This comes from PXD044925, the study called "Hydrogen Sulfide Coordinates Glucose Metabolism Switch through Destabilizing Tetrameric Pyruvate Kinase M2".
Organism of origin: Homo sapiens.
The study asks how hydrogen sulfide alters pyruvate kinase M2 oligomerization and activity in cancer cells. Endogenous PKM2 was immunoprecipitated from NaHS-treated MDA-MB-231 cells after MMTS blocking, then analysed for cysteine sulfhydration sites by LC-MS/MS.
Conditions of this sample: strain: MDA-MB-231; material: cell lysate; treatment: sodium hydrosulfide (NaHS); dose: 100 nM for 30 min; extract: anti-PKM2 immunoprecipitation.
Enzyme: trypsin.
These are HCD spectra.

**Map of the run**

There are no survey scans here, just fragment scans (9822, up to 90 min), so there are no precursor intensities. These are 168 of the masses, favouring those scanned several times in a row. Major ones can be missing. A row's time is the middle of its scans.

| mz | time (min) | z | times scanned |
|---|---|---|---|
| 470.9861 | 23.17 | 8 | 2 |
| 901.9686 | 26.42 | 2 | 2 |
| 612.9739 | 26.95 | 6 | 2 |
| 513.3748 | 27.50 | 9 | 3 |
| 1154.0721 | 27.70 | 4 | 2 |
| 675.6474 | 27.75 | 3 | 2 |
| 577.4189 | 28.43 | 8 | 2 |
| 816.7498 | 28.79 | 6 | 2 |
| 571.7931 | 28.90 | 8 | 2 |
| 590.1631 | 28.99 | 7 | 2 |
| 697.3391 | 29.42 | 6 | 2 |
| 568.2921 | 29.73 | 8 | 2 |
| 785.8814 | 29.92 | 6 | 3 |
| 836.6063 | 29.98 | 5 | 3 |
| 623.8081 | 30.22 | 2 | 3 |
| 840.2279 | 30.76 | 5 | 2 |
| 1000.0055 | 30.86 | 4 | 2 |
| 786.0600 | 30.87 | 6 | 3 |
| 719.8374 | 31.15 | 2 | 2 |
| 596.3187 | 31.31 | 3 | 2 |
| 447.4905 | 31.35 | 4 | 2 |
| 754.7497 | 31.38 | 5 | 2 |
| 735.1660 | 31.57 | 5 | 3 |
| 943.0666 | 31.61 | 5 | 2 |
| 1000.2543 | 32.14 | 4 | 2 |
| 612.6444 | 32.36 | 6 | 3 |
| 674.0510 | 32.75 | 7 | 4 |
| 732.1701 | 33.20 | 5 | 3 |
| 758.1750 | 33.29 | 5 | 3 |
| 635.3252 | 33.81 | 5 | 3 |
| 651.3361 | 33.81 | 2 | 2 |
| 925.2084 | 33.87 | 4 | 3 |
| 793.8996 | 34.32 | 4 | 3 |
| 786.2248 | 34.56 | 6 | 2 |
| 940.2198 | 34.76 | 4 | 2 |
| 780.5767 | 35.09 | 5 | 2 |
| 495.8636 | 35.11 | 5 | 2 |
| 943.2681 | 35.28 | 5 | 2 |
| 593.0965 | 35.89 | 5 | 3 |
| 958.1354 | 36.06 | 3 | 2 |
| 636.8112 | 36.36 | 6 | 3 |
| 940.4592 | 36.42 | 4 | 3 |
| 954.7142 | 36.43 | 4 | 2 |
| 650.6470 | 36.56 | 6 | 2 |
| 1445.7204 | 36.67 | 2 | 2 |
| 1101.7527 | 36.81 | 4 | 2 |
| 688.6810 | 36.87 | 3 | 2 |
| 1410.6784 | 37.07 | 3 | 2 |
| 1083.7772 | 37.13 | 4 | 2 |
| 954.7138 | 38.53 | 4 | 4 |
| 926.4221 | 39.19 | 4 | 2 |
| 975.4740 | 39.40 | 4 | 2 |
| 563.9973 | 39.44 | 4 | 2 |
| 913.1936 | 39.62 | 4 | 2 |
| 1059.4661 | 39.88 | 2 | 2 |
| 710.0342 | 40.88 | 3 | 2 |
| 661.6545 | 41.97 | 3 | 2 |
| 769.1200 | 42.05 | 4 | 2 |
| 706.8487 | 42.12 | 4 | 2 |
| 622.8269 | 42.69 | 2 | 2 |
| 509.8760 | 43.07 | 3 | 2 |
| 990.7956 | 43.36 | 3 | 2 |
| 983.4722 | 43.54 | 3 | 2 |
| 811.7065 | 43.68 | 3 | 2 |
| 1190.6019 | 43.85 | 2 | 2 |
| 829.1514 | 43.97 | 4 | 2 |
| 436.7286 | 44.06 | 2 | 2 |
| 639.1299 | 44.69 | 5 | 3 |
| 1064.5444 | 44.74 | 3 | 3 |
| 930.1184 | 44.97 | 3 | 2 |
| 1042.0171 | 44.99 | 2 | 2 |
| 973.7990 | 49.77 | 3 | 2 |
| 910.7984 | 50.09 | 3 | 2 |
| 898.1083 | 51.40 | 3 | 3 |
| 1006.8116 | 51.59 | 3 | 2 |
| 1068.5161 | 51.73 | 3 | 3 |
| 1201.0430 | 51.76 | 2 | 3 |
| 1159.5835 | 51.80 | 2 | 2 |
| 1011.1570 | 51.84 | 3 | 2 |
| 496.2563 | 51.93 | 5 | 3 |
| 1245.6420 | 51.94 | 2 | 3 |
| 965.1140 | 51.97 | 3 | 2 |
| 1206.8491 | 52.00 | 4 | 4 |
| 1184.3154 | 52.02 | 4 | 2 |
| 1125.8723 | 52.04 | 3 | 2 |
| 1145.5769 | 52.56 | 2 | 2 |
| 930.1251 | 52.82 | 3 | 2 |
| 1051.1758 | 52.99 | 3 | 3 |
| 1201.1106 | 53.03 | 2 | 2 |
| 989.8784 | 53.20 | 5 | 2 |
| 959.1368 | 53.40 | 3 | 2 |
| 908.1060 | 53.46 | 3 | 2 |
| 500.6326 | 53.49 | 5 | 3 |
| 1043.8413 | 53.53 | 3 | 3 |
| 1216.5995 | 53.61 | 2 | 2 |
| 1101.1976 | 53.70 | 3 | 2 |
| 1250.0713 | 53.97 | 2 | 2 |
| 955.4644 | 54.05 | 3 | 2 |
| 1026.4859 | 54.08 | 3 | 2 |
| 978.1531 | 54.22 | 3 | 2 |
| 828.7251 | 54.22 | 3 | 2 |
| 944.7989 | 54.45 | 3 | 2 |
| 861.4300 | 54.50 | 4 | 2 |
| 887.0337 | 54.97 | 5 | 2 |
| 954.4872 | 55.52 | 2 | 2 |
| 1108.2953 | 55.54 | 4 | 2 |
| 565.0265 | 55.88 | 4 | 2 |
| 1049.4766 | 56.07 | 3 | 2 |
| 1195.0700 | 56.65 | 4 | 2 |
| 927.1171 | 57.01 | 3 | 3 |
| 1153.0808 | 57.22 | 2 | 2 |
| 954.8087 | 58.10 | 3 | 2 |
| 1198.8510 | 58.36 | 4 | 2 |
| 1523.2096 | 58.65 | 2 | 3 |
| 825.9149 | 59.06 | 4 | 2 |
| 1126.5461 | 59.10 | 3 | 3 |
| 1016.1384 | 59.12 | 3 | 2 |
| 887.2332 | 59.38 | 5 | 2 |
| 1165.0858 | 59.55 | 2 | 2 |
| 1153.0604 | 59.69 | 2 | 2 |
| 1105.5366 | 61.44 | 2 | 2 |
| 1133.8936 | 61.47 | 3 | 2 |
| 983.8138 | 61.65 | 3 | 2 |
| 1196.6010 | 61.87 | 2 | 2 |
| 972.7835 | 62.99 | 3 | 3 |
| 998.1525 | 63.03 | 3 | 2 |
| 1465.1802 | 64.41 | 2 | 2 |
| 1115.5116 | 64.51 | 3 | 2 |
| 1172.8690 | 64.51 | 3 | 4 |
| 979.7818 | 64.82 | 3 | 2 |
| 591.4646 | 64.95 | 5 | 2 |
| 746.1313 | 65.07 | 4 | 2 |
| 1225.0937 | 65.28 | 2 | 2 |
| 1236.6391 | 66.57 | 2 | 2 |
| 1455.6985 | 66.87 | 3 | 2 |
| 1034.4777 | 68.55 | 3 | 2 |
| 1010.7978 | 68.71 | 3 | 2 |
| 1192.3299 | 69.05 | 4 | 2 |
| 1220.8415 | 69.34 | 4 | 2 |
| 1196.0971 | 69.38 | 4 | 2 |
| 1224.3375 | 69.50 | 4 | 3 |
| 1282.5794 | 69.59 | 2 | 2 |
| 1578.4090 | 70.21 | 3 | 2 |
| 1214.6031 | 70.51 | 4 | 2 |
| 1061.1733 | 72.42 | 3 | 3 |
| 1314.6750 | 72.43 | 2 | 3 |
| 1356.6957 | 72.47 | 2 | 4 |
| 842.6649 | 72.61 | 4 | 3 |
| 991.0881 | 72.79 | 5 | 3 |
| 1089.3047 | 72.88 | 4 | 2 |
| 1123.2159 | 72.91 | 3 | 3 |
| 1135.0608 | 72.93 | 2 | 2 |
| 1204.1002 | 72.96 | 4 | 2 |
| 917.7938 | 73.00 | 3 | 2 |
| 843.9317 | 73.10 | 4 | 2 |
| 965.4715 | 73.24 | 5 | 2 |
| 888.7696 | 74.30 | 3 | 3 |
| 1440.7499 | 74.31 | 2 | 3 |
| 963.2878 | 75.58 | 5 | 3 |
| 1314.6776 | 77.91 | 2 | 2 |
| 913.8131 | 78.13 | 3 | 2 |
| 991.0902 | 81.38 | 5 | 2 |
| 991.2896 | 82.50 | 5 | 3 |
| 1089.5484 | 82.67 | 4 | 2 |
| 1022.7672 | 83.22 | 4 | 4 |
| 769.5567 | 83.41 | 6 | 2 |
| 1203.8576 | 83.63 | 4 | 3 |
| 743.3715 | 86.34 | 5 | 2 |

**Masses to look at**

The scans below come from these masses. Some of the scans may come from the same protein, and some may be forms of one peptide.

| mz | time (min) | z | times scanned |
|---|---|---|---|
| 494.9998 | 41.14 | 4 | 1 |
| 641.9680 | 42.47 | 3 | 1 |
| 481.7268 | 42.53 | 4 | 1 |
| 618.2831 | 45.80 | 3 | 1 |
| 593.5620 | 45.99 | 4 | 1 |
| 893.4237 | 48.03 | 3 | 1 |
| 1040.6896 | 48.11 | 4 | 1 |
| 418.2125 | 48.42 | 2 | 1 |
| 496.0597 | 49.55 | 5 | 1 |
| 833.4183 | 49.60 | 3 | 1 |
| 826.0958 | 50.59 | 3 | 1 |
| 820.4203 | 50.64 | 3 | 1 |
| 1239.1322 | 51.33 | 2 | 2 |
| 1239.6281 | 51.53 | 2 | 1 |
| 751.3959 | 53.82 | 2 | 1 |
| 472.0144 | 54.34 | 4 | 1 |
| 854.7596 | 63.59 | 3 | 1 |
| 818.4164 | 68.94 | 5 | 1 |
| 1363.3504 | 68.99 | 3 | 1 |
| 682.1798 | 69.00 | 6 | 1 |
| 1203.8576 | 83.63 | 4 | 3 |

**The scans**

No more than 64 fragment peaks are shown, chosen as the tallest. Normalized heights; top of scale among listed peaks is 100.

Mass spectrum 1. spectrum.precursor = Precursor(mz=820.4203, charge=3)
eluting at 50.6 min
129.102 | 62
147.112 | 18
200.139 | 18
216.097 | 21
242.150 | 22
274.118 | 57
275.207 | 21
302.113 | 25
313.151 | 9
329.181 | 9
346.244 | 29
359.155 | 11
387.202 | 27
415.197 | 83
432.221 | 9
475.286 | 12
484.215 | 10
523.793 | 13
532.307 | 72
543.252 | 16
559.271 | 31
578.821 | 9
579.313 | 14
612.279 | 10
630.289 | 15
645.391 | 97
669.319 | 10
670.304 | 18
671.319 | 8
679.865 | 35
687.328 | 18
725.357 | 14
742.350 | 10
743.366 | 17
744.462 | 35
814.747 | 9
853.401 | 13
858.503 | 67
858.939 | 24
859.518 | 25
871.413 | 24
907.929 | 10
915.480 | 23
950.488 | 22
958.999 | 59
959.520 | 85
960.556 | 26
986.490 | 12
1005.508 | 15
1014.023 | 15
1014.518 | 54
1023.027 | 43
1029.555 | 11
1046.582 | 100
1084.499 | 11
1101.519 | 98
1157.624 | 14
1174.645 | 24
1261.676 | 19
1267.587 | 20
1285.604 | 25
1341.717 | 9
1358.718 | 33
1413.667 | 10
Sequences that fit:
1. N[-17.0265]GFIQSLKDDPSQSTNVLGEAKK 65%
2. something unlisted 35%
Marked peaks: y10 1046.582, b10 1101.519, y6 645.391, b4 415.197, y5 532.307, y8 858.503, y1-H2O 129.102, y18 2+ 958.999, a3 274.118, y19-NH3 2+ 1014.518, y19 2+ 1023.027, y7 744.462, y13 2+ 679.865, y13 1358.718, y3 346.244, a4 387.202, b3 302.113, b12 1285.604, y16 2+ 858.939, y11 1174.645, y17 2+ 915.480, internal IQ 242.150, y18-NH3 2+ 950.488, internal QS 216.097, y2 275.207, b12-H2O 1267.587, y12 1261.676, y1 147.112, internal AK 200.139, b7 743.366, b5 543.252, y19-H2O 2+ 1014.023, b6 630.289, b7-H2O 725.357, y11-NH3 2+ 579.313, y11-NH3 1157.624, y10 2+ 523.793, b9 986.490, y4 475.286, b10-NH3 1084.499, internal KDD 359.155, y10-NH3 1029.555, b6-H2O 612.279, b13 1413.667, b17 2+ 907.929, y11-H2O 2+ 578.821, internal PSQ 313.151, precursor-NH3 3+ 814.747, internal IQS 329.181

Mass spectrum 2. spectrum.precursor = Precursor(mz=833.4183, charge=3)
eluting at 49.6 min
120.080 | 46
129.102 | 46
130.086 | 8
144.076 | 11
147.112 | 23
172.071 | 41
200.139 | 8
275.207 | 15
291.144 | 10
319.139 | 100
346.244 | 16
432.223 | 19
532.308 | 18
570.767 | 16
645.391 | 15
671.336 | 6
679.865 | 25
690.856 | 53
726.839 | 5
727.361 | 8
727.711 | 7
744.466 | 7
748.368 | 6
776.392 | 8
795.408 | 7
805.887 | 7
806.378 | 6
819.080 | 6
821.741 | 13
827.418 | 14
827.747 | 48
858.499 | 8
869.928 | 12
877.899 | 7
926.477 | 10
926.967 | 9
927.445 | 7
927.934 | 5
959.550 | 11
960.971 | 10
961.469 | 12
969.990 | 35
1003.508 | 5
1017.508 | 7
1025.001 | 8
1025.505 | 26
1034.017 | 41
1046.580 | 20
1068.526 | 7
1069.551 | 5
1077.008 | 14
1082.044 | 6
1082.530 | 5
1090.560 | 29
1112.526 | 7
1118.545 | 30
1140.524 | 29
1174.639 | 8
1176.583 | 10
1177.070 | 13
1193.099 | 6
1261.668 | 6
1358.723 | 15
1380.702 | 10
Sequences that fit: none found

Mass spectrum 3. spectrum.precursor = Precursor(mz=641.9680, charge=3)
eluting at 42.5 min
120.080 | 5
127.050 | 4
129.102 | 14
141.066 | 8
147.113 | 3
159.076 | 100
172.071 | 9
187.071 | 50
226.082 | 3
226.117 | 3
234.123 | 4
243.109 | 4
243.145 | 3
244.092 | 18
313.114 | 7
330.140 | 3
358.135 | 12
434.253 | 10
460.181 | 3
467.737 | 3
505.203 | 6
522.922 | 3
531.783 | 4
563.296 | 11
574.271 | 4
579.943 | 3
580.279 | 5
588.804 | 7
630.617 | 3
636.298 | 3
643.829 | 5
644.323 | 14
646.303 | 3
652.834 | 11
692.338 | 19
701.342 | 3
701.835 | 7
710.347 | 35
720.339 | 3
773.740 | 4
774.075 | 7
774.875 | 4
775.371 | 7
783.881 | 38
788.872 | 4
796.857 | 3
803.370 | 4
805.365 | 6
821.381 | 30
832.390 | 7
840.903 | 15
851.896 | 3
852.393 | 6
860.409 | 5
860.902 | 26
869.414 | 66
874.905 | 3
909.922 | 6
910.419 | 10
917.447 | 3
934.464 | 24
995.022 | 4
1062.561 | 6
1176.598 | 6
Sequences that fit:
1. DAGNFDQNKLEEEMRK 99%
Source protein: Probable ATP-dependent RNA helicase DDX46 (DDX46, Q7L014)
Marked peaks: a2 159.076, y14 2+ 869.414, b2 187.071, y12 2+ 783.881, y11 2+ 710.347, y6 821.381, y14-NH3 2+ 860.902, y7 934.464, y5 692.338, b3 244.092, y13 2+ 840.903, y1-H2O 129.102, y10-NH3 2+ 644.323, b4 358.135, y10 2+ 652.834, y4 563.296, y3 434.253, internal GN 172.071, y13-NH3 2+ 832.390, y12-NH3 2+ 775.371, y11-NH3 2+ 701.835, y9 2+ 588.804, b5 505.203, y9 1176.598, y8 1062.561, y14 3+ 13C 580.279, imm. F 120.080, y10-H2O 2+ 643.829, y14-H2O 2+ 860.409, y8 2+ 531.783, y12-H2O 2+ 774.875, internal QN 243.109, y6-H2O 803.370, y11-H2O 2+ 701.342, b3-H2O 226.082, internal NK 243.145, a4 330.140, y7 2+ 467.737, y1 147.113, y14 3+ 579.943

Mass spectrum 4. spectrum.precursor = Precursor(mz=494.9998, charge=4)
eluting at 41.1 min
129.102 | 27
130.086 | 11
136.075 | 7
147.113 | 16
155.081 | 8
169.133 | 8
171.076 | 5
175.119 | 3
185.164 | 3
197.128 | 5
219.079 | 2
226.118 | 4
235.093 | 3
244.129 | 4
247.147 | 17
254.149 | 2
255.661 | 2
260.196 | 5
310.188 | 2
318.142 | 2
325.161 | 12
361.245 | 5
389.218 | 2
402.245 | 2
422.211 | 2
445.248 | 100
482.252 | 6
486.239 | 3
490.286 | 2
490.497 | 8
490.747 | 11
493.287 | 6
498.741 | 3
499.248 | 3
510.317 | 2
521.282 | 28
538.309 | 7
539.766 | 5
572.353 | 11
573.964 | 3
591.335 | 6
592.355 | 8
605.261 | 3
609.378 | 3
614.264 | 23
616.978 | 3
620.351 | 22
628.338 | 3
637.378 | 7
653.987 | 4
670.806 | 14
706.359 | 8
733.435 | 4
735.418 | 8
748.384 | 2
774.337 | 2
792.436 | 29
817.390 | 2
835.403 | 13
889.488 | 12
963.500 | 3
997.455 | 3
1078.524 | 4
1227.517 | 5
Sequences that fit:
1. QGRPVVIC[+45.9877]DKEDTETIK 99%
Source protein: Glutamine--fructose-6-phosphate aminotransferase [isomerizing] 1 (GFPT1, Q06210)
Marked peaks: b5-NH3 521.282, y1-H2O 129.102, y10 2+ 614.264, b6-NH3 620.351, y1 147.113, y11 2+ 670.806, y7 835.403, b3-NH3 325.161, y1-NH3 130.086, precursor-NH3 4+ 490.747, y6 706.359, internal PV-CO 169.133, precursor-H2O 4+ 490.497, b6 637.378, b5 538.309, y8 2+ 482.252, y5 591.335, y10 1227.517, y3 361.245, y9 2+ 539.766, y2 260.196, internal PV 197.128, y9 1078.524, internal DK 244.129, b7-NH3 733.435, y8 963.500, y16 3+ 616.978, b9-H2O 2+ 498.741, b9-NH3 997.455, y10-H2O 2+ 605.261, a6 609.378, b4-NH3 422.211, y4 490.286, y7-H2O 817.390, b6-H2O 2+ 310.188, a5 510.317

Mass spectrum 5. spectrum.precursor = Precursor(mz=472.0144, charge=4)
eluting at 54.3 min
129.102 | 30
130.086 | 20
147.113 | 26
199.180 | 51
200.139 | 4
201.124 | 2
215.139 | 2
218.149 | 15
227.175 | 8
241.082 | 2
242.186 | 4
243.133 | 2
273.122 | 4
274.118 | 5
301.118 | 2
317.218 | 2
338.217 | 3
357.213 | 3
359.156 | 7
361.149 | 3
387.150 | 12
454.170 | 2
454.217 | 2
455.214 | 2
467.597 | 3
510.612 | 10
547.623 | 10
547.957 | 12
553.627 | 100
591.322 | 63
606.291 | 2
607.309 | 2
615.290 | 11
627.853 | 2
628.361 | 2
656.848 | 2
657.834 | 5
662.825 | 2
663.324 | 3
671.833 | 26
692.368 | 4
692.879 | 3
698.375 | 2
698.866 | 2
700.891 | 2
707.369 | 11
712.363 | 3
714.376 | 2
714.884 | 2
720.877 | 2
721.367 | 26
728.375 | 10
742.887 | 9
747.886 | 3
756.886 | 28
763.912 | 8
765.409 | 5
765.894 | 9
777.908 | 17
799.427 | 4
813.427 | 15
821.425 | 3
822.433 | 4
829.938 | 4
Sequences that fit:
1. LIEEETARRVEELVAK 99%
Source protein: Arginine and glutamate-rich protein 1 (ARGLU1, Q9NWB6)
Marked peaks: y14 3+ 553.627, y15 3+ 591.322, a2 199.180, y1-H2O 129.102, y1 147.113, y1-NH3 130.086, y2 218.149, b12 2+ 728.375, y13 3+ 510.612, b2 227.175, y13 2+ 765.409, y2-H2O 200.139, y14 2+ 829.938, y12 3+ 467.597, y14-NH3 2+ 821.425, internal IE-CO 215.139, y12 2+ 700.891, internal IE 243.133, y2-NH3 201.124, y3 317.218

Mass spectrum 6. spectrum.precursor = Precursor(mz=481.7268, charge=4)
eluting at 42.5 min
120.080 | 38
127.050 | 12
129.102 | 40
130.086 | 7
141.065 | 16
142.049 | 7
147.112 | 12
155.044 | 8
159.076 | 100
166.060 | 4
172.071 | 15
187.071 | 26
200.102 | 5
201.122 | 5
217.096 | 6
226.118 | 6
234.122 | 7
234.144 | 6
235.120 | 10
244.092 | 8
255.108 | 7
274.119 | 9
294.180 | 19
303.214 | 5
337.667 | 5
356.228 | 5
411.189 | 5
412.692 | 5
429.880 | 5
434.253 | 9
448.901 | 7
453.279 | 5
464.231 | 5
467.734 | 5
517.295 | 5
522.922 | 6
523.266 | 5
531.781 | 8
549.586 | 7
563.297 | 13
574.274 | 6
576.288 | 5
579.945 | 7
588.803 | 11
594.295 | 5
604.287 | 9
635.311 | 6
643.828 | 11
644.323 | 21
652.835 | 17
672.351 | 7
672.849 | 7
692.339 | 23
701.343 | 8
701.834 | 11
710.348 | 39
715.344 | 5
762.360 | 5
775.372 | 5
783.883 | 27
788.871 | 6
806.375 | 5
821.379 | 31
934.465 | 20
The same neutral mass as scan 3, at another charge and at about the same time. Shared peaks include scan 3's y7, y7 2+, y8 2+, y9 2+, y10 2+, y11 2+, y12 2+ and y14 3+.
Sequences that fit:
1. DAGNFDQNKLEEEMRK 99%
Source protein: Probable ATP-dependent RNA helicase DDX46 (DDX46, Q7L014)
Marked peaks: a2 159.076, y1-H2O 129.102, y11 2+ 710.348, imm. F 120.080, y6 821.379, y12 2+ 783.883, b2 187.071, y5 692.339, y10-NH3 2+ 644.323, y7 934.465, y10 2+ 652.835, internal GN 172.071, y4 563.297, y1 147.112, y11-NH3 2+ 701.834, y10-H2O 2+ 643.828, y9 2+ 588.803, y3 434.253, b3 244.092, y11-H2O 2+ 701.343, y8 2+ 531.781, y1-NH3 130.086, y14 3+ 579.945, y12 3+ 522.922, y7 2+ 467.734, y2 303.214, y8-NH3 2+ 523.266, y5-H2O 2+ 337.667, y6 2+ 411.189, internal NKL 356.228, y12-NH3 2+ 775.372

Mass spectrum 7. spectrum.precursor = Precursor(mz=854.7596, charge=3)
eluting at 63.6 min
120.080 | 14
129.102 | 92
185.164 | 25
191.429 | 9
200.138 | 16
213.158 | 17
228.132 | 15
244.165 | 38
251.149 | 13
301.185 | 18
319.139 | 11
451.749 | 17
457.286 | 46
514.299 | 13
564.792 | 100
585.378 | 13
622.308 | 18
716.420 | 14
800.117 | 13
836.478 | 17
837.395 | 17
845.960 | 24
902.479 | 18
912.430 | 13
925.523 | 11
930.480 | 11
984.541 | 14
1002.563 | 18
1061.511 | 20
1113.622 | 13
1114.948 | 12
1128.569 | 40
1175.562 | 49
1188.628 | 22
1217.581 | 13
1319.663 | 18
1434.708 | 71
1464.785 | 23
Sequences that fit:
1. VLIDIREYWMDPEGEMKPGRK 90%
Source protein: Activated RNA polymerase II transcriptional coactivator p15 (SUB1, P53999)
Marked peaks: y10 2+ 564.792, y1-H2O 129.102, b11 1434.708, y19 2+ 1175.562, y4 457.286, y10 1128.569, a2 185.164, b9 1188.628, y17 2+ 1061.511, y8 902.479, b10 1319.663, y11 2+ 622.308, b8 1002.563, b2 213.158, y8 2+ 451.749, b8-H2O 984.541, y6 716.420, y5 585.378

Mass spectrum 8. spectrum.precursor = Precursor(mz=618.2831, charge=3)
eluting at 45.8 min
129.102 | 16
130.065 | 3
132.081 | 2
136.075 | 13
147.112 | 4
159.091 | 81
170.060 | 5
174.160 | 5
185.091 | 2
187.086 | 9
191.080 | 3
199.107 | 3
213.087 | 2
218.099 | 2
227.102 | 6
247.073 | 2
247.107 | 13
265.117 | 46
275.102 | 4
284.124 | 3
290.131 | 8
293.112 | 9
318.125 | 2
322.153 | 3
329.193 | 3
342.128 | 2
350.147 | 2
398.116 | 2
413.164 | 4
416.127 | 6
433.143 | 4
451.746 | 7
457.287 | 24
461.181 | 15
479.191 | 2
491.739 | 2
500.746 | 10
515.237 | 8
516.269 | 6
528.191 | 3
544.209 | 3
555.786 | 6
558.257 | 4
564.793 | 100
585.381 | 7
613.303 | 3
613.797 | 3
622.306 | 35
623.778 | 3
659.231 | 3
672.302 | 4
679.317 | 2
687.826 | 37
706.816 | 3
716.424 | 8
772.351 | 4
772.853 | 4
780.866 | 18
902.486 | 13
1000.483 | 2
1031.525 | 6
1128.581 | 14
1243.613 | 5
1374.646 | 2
Against scan 7, this peptide measures about 709.43 Da lighter. Shared peaks include that scan's y4, y5, y6, y8, y8 2+, y10, y10 2+ and y11 2+. Moved by the same mass: that scan's b9 to 479.191 (b3 here).
Sequences that fit:
1. EYWMDPEGEMKPGRK 99%
Source protein: Activated RNA polymerase II transcriptional coactivator p15 (SUB1, P53999)
Marked peaks: y10 2+ 564.793, imm. W 159.091, a2 265.117, y12 2+ 687.826, y11 2+ 622.306, y4 457.287, y13 2+ 780.866, y1-H2O 129.102, b3-H2O 461.181, y10 1128.581, y8 902.486, imm. Y 136.075, b2 293.112, internal WM-CO 290.131, y6 716.424, y8 2+ 451.746, y5 585.381, internal PE 227.102, y9 1031.525, y10-H2O 2+ 555.786, y9 2+ 516.269, y11 1243.613, y13-NH3 2+ 13C 772.853, b2-H2O 275.102, internal PEGEMK 672.302, y1 147.112, internal PEGE 413.164, y13-NH3 2+ 772.351, internal PE-CO 199.107, y11-H2O 2+ 613.303, internal PEGEM 544.209, internal PEG 284.124, y11-NH3 2+ 613.797, internal YW-CO 322.153, internal DPE 342.128, internal MD 247.073, internal YW 350.147, internal DP 213.087, b3 479.191, internal DP-CO 185.091, y12 1374.646, y12-NH3 2+ 679.317, internal WM 318.125

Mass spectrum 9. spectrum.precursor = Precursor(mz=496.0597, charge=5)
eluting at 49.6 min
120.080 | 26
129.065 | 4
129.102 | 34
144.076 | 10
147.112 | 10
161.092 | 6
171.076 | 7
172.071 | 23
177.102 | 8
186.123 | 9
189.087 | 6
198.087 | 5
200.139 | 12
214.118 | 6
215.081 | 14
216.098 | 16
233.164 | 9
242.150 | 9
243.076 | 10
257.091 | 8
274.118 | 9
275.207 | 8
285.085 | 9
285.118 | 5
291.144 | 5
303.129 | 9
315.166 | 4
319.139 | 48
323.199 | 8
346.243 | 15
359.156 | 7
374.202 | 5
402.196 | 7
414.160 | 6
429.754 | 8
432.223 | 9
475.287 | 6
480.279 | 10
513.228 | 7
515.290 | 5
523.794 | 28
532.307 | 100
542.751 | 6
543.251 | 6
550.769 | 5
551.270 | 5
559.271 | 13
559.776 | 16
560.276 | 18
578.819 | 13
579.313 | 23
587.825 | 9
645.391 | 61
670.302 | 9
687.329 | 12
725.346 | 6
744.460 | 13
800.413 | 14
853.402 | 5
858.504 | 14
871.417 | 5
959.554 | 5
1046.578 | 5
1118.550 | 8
Sequences that fit:
1. NGFIQSLKDDPSQSTNVLGEAKK 99%
Marked peaks: y5 532.307, y6 645.391, b3 319.139, y1-H2O 129.102, y10 2+ 523.794, imm. F 120.080, b2 172.071, y11-NH3 2+ 579.313, b5 560.276, b10 2+ 559.776, internal QS 216.098, y3 346.243, y8 858.504, y7 744.460, y11-H2O 2+ 578.819, internal AK 200.139, y9 2+ 480.279, a2 144.076, y1 147.112, internal NV-CO 186.123, internal SQS 303.129, y11 2+ 587.825, internal IQ 242.150, b4 432.223, y2 275.207, b10 1118.550, y8 2+ 429.754, y6 2+ 323.199, internal ST-H2O 171.076, internal KDD 359.156, internal STNV 402.196, b5-NH3 543.251, internal ST-CO 161.092, internal NV 214.118, internal ST 189.087, y4 475.287, internal SQS-H2O 285.118, b10-H2O 2+ 13C 551.270, b10-H2O 2+ 550.769, y10 1046.578, y9 959.554, internal QS-H2O 198.087, a3 291.144, internal TNV 315.166

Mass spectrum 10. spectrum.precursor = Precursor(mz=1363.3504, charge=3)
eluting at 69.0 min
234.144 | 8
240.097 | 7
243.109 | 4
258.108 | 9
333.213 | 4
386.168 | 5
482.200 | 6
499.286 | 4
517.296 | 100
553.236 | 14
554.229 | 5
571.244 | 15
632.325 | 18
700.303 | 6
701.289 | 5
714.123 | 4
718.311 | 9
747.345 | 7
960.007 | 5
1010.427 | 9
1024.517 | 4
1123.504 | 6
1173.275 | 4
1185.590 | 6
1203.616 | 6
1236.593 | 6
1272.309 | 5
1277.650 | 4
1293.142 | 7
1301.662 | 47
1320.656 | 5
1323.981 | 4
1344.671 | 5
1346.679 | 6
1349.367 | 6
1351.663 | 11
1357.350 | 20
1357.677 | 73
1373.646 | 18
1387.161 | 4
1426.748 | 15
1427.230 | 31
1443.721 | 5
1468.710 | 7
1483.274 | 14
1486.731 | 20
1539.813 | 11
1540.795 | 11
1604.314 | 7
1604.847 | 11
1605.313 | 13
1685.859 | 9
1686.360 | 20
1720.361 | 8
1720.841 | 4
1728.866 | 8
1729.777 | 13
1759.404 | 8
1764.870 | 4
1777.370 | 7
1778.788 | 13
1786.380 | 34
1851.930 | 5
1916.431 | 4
Sequences that fit:
1. EQQNAFYEILHLPNLTEEQRNGFIQSLKDDPSVSK 99%
Marked peaks: y5 517.296, precursor-NH3 3+ 1357.677, y23 2+ 1301.662, b30 2+ 1786.380, y29 2+ 13C 1686.360, precursor-H2O 3+ 1357.350, b12 1486.731, b11 1373.646, y6 632.325, y25 2+ 1426.748, b5 571.244, y26 2+ 1483.274, b5-H2O 553.236, y27 2+ 1539.813, b8 1010.427, b2 258.108, y29 2+ 1685.859, b6 718.311, y2 234.144, b29-NH3 2+ 1720.361, b29 2+ 1728.866, y30 2+ 1759.404, b2-H2O 240.097, y28 2+ 1604.314, b30-H2O 2+ 1777.370, y23-NH3 2+ 1293.142, y7 747.345, b12-H2O 1468.710, b4-H2O 482.200, y11-H2O 1185.590, b10 1236.593, b9 1123.504, b6-H2O 700.303, y11 1203.616, b5-NH3 554.229, b6-NH3 701.289, y17 2+ 960.007, b3 386.168, y32 2+ 1851.930, y18 2+ 1024.517, internal QN 243.109, y3 333.213, y5-H2O 499.286, y33 3+ 1277.650

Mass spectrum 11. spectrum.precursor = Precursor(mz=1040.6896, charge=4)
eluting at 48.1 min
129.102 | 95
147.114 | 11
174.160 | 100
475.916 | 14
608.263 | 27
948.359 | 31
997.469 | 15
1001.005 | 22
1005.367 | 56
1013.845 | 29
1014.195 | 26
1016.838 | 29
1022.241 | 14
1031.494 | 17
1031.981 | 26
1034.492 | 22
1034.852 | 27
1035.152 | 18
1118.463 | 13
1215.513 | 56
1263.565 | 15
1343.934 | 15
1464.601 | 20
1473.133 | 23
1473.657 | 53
Sequences that fit:
1. QEKPVNGEDKGDSGVDTQNSEGNADEEDPLGPNC[+45.9877]YYDK 60%
2. something unlisted 40%
Source protein: Protein LSM14 homolog A (LSM14A, Q8ND56), if the peptide is right
Marked peaks: y1-H2O 129.102, y10 1215.513, y8 1005.367, y7 948.359, y10 2+ 608.263, b28 2+ 1473.133, b28-NH3 2+ 1464.601, b9 997.469, y9 1118.463, y1 147.114

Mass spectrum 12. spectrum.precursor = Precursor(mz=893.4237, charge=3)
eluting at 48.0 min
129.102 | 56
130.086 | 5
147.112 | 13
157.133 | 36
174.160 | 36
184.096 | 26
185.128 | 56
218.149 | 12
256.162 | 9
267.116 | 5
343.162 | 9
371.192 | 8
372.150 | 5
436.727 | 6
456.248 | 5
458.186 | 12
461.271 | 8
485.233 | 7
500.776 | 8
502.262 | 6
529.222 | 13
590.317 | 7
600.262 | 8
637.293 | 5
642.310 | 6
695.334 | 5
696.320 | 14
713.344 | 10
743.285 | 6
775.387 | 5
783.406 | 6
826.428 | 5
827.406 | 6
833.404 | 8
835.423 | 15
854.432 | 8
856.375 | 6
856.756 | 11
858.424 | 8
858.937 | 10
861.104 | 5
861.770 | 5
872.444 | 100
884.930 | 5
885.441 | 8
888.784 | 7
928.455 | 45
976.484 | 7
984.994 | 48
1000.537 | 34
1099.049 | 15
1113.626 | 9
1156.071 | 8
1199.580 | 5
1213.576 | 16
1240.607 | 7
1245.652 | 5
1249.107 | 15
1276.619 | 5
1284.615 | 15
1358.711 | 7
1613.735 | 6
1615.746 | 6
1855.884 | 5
Sequences that fit: unidentified

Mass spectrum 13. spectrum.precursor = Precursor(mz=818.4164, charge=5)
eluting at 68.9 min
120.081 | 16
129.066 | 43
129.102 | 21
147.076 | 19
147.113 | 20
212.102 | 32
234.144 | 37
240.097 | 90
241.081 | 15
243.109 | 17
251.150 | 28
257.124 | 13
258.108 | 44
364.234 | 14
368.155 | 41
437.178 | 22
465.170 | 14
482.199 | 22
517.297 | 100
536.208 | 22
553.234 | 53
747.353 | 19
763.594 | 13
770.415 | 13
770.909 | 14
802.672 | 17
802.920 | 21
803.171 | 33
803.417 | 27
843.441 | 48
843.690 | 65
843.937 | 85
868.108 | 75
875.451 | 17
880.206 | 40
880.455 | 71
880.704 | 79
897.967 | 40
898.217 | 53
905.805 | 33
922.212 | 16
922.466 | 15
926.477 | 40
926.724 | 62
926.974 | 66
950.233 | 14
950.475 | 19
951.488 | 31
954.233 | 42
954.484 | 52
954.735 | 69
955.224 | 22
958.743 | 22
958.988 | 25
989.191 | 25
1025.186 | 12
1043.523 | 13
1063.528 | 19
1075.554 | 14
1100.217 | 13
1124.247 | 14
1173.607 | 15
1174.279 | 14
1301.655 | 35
The same neutral mass as scan 10, in a different charge state and at about the same time. Recurring here: scan 10's b2, y2, y5, y7 and y23 2+.
Sequences that fit:
1. EQQNAFYEILHLPNLTEEQRNGFIQSLKDDPSVSK 90%
Marked peaks: y5 517.297, b2-H2O 240.097, y23 3+ 868.108, b5-H2O 553.234, b2 258.108, b3-H2O 368.155, y2 234.144, y23 2+ 1301.655, y24 3+ 905.805, y25 3+ 951.488, y26 3+ 989.191, b4-H2O 482.199, y1-H2O 129.102, y1 147.113, y7 747.353, y8 875.451, imm. F 120.081, b2-NH3 241.081, y29 3+ 1124.247, y10 1075.554, internal ILH 364.234

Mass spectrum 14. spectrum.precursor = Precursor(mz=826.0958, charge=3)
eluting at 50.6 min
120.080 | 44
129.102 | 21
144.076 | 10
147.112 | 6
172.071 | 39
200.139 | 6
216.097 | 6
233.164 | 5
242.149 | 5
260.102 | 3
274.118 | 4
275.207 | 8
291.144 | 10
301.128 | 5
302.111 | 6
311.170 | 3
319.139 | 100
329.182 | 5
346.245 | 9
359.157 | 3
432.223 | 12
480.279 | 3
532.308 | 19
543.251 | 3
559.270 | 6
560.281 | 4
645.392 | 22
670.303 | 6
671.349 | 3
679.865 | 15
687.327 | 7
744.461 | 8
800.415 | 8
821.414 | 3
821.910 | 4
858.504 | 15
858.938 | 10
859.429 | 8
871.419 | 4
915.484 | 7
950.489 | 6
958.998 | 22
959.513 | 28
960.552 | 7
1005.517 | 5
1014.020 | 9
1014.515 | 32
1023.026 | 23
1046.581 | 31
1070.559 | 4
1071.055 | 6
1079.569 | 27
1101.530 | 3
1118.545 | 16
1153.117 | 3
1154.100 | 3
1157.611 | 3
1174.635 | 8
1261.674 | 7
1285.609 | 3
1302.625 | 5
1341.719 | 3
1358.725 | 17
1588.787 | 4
Same neutral mass as scan 9, at another charge. The peaks in common include that scan's y2, y3, y5, y6, y7, y8, y9 2+ and y10.
Sequences that fit:
1. NGFIQSLKDDPSQSTNVLGEAKK 99%
Marked peaks: b3 319.139, imm. F 120.080, b2 172.071, y19-NH3 2+ 1014.515, y10 1046.581, y20 2+ 1079.569, y19 2+ 1023.026, y18 2+ 958.998, y6 645.392, y1-H2O 129.102, y5 532.308, y13 1358.725, b10 1118.545, y13 2+ 679.865, y8 858.504, b4 432.223, y16 2+ 858.938, a2 144.076, a3 291.144, y19-H2O 2+ 1014.020, y3 346.245, y7 744.461, y11 1174.635, y2 275.207, y12 1261.674, y17 2+ 915.484, b3-NH3 302.111, y1 147.112, y20-NH3 2+ 1071.055, y18-NH3 2+ 950.489, internal QS 216.097, internal AK 200.139, internal IQ 242.149, b12 1302.625, internal IQS 329.182, b3-H2O 301.128, y15 1588.787, b5 560.281, y20-H2O 2+ 1070.559, b21 2+ 1101.530, y11-NH3 1157.611, y9 2+ 480.279, b12-NH3 1285.609, internal IQS-H2O 311.170, internal KDD 359.157, b5-NH3 543.251, y13-NH3 2+ 671.349

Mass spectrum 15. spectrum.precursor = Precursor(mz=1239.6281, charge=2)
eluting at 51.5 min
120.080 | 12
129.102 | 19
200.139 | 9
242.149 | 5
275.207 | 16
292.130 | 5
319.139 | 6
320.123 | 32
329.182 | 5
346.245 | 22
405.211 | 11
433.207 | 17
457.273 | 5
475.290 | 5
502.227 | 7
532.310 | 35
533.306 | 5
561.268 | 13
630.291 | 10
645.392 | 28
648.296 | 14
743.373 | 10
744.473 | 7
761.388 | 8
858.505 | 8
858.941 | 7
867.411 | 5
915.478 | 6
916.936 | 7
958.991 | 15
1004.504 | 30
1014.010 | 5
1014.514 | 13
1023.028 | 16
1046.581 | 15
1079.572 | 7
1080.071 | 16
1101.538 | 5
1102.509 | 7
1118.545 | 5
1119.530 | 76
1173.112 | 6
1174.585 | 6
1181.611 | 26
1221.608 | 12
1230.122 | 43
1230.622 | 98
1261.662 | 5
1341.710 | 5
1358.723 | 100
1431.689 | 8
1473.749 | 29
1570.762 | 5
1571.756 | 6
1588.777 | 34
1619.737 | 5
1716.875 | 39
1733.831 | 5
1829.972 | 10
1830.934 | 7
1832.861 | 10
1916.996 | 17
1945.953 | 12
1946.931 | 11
Sequences that fit:
1. N[+0.9840]GFIQSLKDDPSQSTNVLGEAKK isolated at M+1 90%
Marked peaks: y13 1358.723, precursor-NH3 2+ 1230.622, b10 1119.530, precursor-H2O 2+ 1230.122, y16 1716.875, y5 532.310, y15 1588.777, b3 320.123, b9 1004.504, y14 1473.749, y6 645.392, y22 2+ 1181.611, y3 346.245, y1-H2O 129.102, b4 433.207, y18 1916.996, y19 2+ 1023.028, y20 2+ 13C 1080.071, y2 275.207, y18 2+ 958.991, y10 1046.581, b6 648.296, y19-NH3 2+ 1014.514, b5 561.268, b18 1945.953, imm. F 120.080, a4 405.211, y17 1829.972, b17 1832.861, b7-H2O 743.373, b6-H2O 630.291, internal AK 200.139, y8 858.505, b7 761.388, b13 1431.689, b17 2+ 916.936, b10-NH3 1102.509, y16 2+ 858.941, y7 744.473, y20 2+ 1079.572, y22-NH3 2+ 1173.112, y15-NH3 1571.756, y17 2+ 915.478, internal IQ 242.149, y4 475.290, y12 1261.662, b16 2+ 867.411, y13-NH3 1341.710, y4-H2O 457.273, a3 292.130, b15 1619.737, y19-H2O 2+ 1014.010, internal IQS 329.182, b10-H2O 1101.538, y15-H2O 1570.762

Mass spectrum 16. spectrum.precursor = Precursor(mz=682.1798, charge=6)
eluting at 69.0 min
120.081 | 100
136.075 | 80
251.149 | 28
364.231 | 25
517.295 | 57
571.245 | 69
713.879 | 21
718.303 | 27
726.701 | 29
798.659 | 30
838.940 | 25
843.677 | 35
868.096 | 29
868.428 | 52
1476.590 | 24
The same neutral mass as scan 10, at another charge and at about the same time. Shared peaks include that scan's b5, b6 and y5.
Sequences that fit:
1. EQQNAFYEILHLPNLTEEQRNGFIQSLKDDPSVSK 60%
2. something unlisted 40%
Marked peaks: imm. F 120.081, imm. Y 136.075, b5 571.245, y5 517.295, y23 3+ 13C 868.428, y23 3+ 868.096, internal LH 251.149, b6 718.303

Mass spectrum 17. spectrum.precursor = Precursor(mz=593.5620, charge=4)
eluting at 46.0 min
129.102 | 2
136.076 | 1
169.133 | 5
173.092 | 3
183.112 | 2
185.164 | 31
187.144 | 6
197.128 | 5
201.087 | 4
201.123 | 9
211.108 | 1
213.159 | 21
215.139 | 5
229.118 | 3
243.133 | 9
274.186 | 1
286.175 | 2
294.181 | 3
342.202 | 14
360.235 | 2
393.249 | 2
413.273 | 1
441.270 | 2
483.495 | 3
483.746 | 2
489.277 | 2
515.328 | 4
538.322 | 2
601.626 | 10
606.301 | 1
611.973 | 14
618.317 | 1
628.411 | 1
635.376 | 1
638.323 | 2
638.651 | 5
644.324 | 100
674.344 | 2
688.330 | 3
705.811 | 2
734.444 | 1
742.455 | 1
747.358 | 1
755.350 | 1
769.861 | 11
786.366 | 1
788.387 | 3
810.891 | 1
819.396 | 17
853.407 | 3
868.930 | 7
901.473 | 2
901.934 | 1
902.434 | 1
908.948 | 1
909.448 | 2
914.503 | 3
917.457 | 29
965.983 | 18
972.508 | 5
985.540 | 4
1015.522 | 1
Sequences that fit:
1. VLEVPPVVYSRQEQEEEGRK 99%
Source protein: Cytosolic acyl coenzyme A thioester hydrolase (ACOT7, O00154)
Marked peaks: y16 3+ 644.324, a2 185.164, y15 2+ 917.457, b2 213.159, y16 2+ 965.983, y13 2+ 819.396, b3 342.202, y15 3+ 611.973, y12 2+ 769.861, internal EV-CO 201.123, internal LE 243.133, y14 2+ 868.930, internal VP-CO 169.133, internal LE-CO 215.139, internal VP 197.128, internal EV 229.118, y11 2+ 688.330, internal VPP 294.181, b5 538.322, b4 441.270, y1-H2O 129.102, y15-NH3 2+ 13C 909.448, internal VPPV 393.249, y3 360.235, y4 489.277, y5 618.317, y15-NH3 2+ 908.948, y6 747.358, imm. Y 136.076, y17 2+ 1015.522, a4 413.273, b7 734.444, internal EV-H2O 211.108, b6 635.376

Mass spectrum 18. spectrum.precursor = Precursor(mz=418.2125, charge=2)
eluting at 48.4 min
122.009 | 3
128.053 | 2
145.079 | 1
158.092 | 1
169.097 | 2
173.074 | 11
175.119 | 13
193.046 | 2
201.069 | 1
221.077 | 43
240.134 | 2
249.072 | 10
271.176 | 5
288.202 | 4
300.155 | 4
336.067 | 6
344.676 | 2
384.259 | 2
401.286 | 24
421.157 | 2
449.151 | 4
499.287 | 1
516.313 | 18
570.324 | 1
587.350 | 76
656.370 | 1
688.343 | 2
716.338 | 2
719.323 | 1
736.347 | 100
Sequences that fit:
1. VC[+45.9877]ADLIR 99%
Source protein: Small ribosomal subunit protein uS10 (RPS20, P60866)
Marked peaks: y6 736.347, y5 587.350, a2 221.077, y3 401.286, y4 516.313, y1 175.119, b2 249.072, internal C[+45.9877]AD 336.067, y2-NH3 271.176, internal ADL 300.155, internal C[+45.9877]ADL 449.151, y2 288.202, y3-NH3 384.259, y4-NH3 499.287, y5-NH3 570.324, y1-NH3 158.092, y6-NH3 719.323

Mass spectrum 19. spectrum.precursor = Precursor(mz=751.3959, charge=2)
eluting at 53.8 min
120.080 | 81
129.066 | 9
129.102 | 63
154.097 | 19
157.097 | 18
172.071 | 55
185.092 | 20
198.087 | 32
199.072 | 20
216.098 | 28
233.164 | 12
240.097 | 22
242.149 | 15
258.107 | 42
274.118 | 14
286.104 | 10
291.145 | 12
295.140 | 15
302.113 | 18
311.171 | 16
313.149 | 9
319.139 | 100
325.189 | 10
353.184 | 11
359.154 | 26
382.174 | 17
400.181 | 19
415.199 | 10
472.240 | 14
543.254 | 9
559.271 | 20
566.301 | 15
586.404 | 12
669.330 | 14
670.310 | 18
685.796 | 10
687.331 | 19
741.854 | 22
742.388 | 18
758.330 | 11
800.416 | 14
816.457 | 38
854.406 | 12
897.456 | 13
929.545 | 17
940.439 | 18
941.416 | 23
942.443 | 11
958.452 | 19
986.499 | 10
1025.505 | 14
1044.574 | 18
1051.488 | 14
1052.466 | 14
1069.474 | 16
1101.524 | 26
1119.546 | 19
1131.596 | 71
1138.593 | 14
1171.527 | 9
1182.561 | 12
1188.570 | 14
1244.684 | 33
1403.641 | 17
Sequences that fit:
1. EQISDIDDAVRKL 99%
Source protein: Activated RNA polymerase II transcriptional coactivator p15 (SUB1, P53999)
Marked peaks: y10 1131.596, b2 258.107, y7 816.457, y11 1244.684, b2-H2O 240.097, y9 1044.574, precursor-H2O 2+ 742.388, y8 929.545, b10-NH3 1069.474, y10 2+ 566.301, y5 586.404, b3-H2O 353.184

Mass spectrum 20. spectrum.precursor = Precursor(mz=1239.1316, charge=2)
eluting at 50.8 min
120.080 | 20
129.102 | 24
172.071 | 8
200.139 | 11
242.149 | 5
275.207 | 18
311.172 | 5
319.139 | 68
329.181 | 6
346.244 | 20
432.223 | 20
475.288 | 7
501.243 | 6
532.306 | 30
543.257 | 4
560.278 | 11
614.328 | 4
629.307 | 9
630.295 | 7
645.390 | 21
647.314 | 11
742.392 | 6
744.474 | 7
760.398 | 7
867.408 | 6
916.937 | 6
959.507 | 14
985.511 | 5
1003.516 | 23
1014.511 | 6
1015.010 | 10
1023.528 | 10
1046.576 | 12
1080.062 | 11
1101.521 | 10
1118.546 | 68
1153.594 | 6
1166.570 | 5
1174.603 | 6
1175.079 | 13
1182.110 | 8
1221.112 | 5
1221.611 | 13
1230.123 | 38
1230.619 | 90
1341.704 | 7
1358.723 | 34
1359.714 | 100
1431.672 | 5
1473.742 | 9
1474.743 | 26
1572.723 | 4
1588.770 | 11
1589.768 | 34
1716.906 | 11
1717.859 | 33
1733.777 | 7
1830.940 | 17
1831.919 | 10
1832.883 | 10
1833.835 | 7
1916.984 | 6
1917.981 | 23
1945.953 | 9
Compared with scan 14, the neutral mass is about 0.98 Da heavier. Recurring here: scan 14's b5, b10, y2, y3, y5, y6, y7 and y10. Moved by the same mass, divided by the ion's charge: scan 14's y13 to 1359.714, y15 to 1589.768, y18 2+ to 959.507, y19 2+ to 1023.528, y20 2+ to 1080.062.
Sequences that fit:
1. NGFIQSLKDDPSQ[+0.9840]STNVLGEAKK 95%
Marked peaks: y13 1359.714, precursor-NH3 2+ 1230.619, b10 1118.546, b3 319.139, precursor-H2O 2+ 1230.123, y15 1589.768, y16 1717.859, y5 532.306, y14 1474.743, y1-H2O 129.102, b9 1003.516, y18 1917.981, y6 645.390, imm. F 120.080, y3 346.244, b4 432.223, y2 275.207, y17 1830.940, y18 2+ 959.507, y10 1046.576, internal AK 200.139, y20 2+ 1080.062, b5 560.278, b6 647.314, b10-NH3 1101.521, b17 1832.883, y19 2+ 1023.528, y19-NH3 2+ 1015.010, b6-H2O 629.307, b18 1945.953, b2 172.071, y22 2+ 1182.110, b16 1733.777, y7 744.474, b7 760.398, y4 475.288, y13-H2O 1341.704, b6-NH3 630.295, b7-H2O 742.392, y21 2+ 1153.594, y19-H2O 2+ 1014.511, b17 2+ 916.937, internal IQS 329.181, b16 2+ 867.408, internal IQ 242.149, internal IQS-H2O 311.172, b13 1431.672, b9-H2O 985.511, b5-NH3 543.257, y15-NH3 1572.723

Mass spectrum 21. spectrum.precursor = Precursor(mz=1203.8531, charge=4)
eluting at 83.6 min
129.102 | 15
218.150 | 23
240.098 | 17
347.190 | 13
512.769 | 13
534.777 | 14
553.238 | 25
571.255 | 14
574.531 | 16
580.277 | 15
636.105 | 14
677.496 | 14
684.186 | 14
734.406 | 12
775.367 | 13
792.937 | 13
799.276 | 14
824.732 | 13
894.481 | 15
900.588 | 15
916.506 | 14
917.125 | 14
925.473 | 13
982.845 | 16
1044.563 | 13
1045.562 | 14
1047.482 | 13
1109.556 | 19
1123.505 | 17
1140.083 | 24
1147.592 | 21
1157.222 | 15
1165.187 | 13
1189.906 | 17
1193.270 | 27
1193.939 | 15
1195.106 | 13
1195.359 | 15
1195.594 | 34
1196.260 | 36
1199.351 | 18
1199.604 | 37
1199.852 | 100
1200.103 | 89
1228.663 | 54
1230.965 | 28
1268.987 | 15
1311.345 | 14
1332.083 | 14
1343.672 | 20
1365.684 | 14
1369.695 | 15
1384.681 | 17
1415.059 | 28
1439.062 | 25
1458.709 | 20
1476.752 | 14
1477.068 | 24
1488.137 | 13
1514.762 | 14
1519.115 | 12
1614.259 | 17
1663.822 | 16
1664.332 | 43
Sequences that fit: unidentified

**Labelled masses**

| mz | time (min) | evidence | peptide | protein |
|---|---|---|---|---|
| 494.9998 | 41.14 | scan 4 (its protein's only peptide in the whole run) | QGRPVVIC[+45.9877]DKEDTETIK | GFPT1 (rests on one peptide) |
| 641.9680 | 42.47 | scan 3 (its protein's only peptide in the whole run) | DAGNFDQNKLEEEMRK | DDX46 (rests on one peptide) |
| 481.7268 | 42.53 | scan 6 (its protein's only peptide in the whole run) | DAGNFDQNKLEEEMRK | DDX46 (rests on one peptide) |
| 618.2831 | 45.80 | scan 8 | EYWMDPEGEMKPGRK | SUB1 |
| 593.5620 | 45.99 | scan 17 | VLEVPPVVYSRQEQEEEGRK | ACOT7 |
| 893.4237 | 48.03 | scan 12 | unknown | - |
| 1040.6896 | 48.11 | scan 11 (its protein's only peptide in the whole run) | QEKPVNGEDKGDSGVDTQNSEGNADEEDPLGPNC[+45.9877]YYDK (uncertain) | LSM14A, if the peptide is right (rests on one peptide) |
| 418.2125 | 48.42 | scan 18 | VC[+45.9877]ADLIR | RPS20 |
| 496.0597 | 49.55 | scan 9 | NGFIQSLKDDPSQSTNVLGEAKK | - |
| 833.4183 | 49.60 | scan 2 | unknown | - |
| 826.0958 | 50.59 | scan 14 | NGFIQSLKDDPSQSTNVLGEAKK | - |
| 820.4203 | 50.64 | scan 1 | N[-17.0265]GFIQSLKDDPSQSTNVLGEAKK (uncertain) | - |
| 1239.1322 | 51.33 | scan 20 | NGFIQSLKDDPSQ[+0.9840]STNVLGEAKK | - |
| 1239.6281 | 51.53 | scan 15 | N[+0.9840]GFIQSLKDDPSQSTNVLGEAKK isolated at M+1 | - |
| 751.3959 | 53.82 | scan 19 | EQISDIDDAVRKL | SUB1 |
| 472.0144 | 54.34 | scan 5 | LIEEETARRVEELVAK | ARGLU1 |
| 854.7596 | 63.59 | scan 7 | VLIDIREYWMDPEGEMKPGRK | SUB1 |
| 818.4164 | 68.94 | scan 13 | EQQNAFYEILHLPNLTEEQRNGFIQSLKDDPSVSK | - |
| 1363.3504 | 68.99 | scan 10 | EQQNAFYEILHLPNLTEEQRNGFIQSLKDDPSVSK | - |
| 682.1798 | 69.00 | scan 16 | EQQNAFYEILHLPNLTEEQRNGFIQSLKDDPSVSK (uncertain) | - |
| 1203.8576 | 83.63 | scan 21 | unknown | - |

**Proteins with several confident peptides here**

- Scans 7, 8 and 19: 3 peptides of Activated RNA polymerase II transcriptional coactivator p15 (SUB1, P53999). These scans cover residues 81-101 and 115-127 of its 127 residues.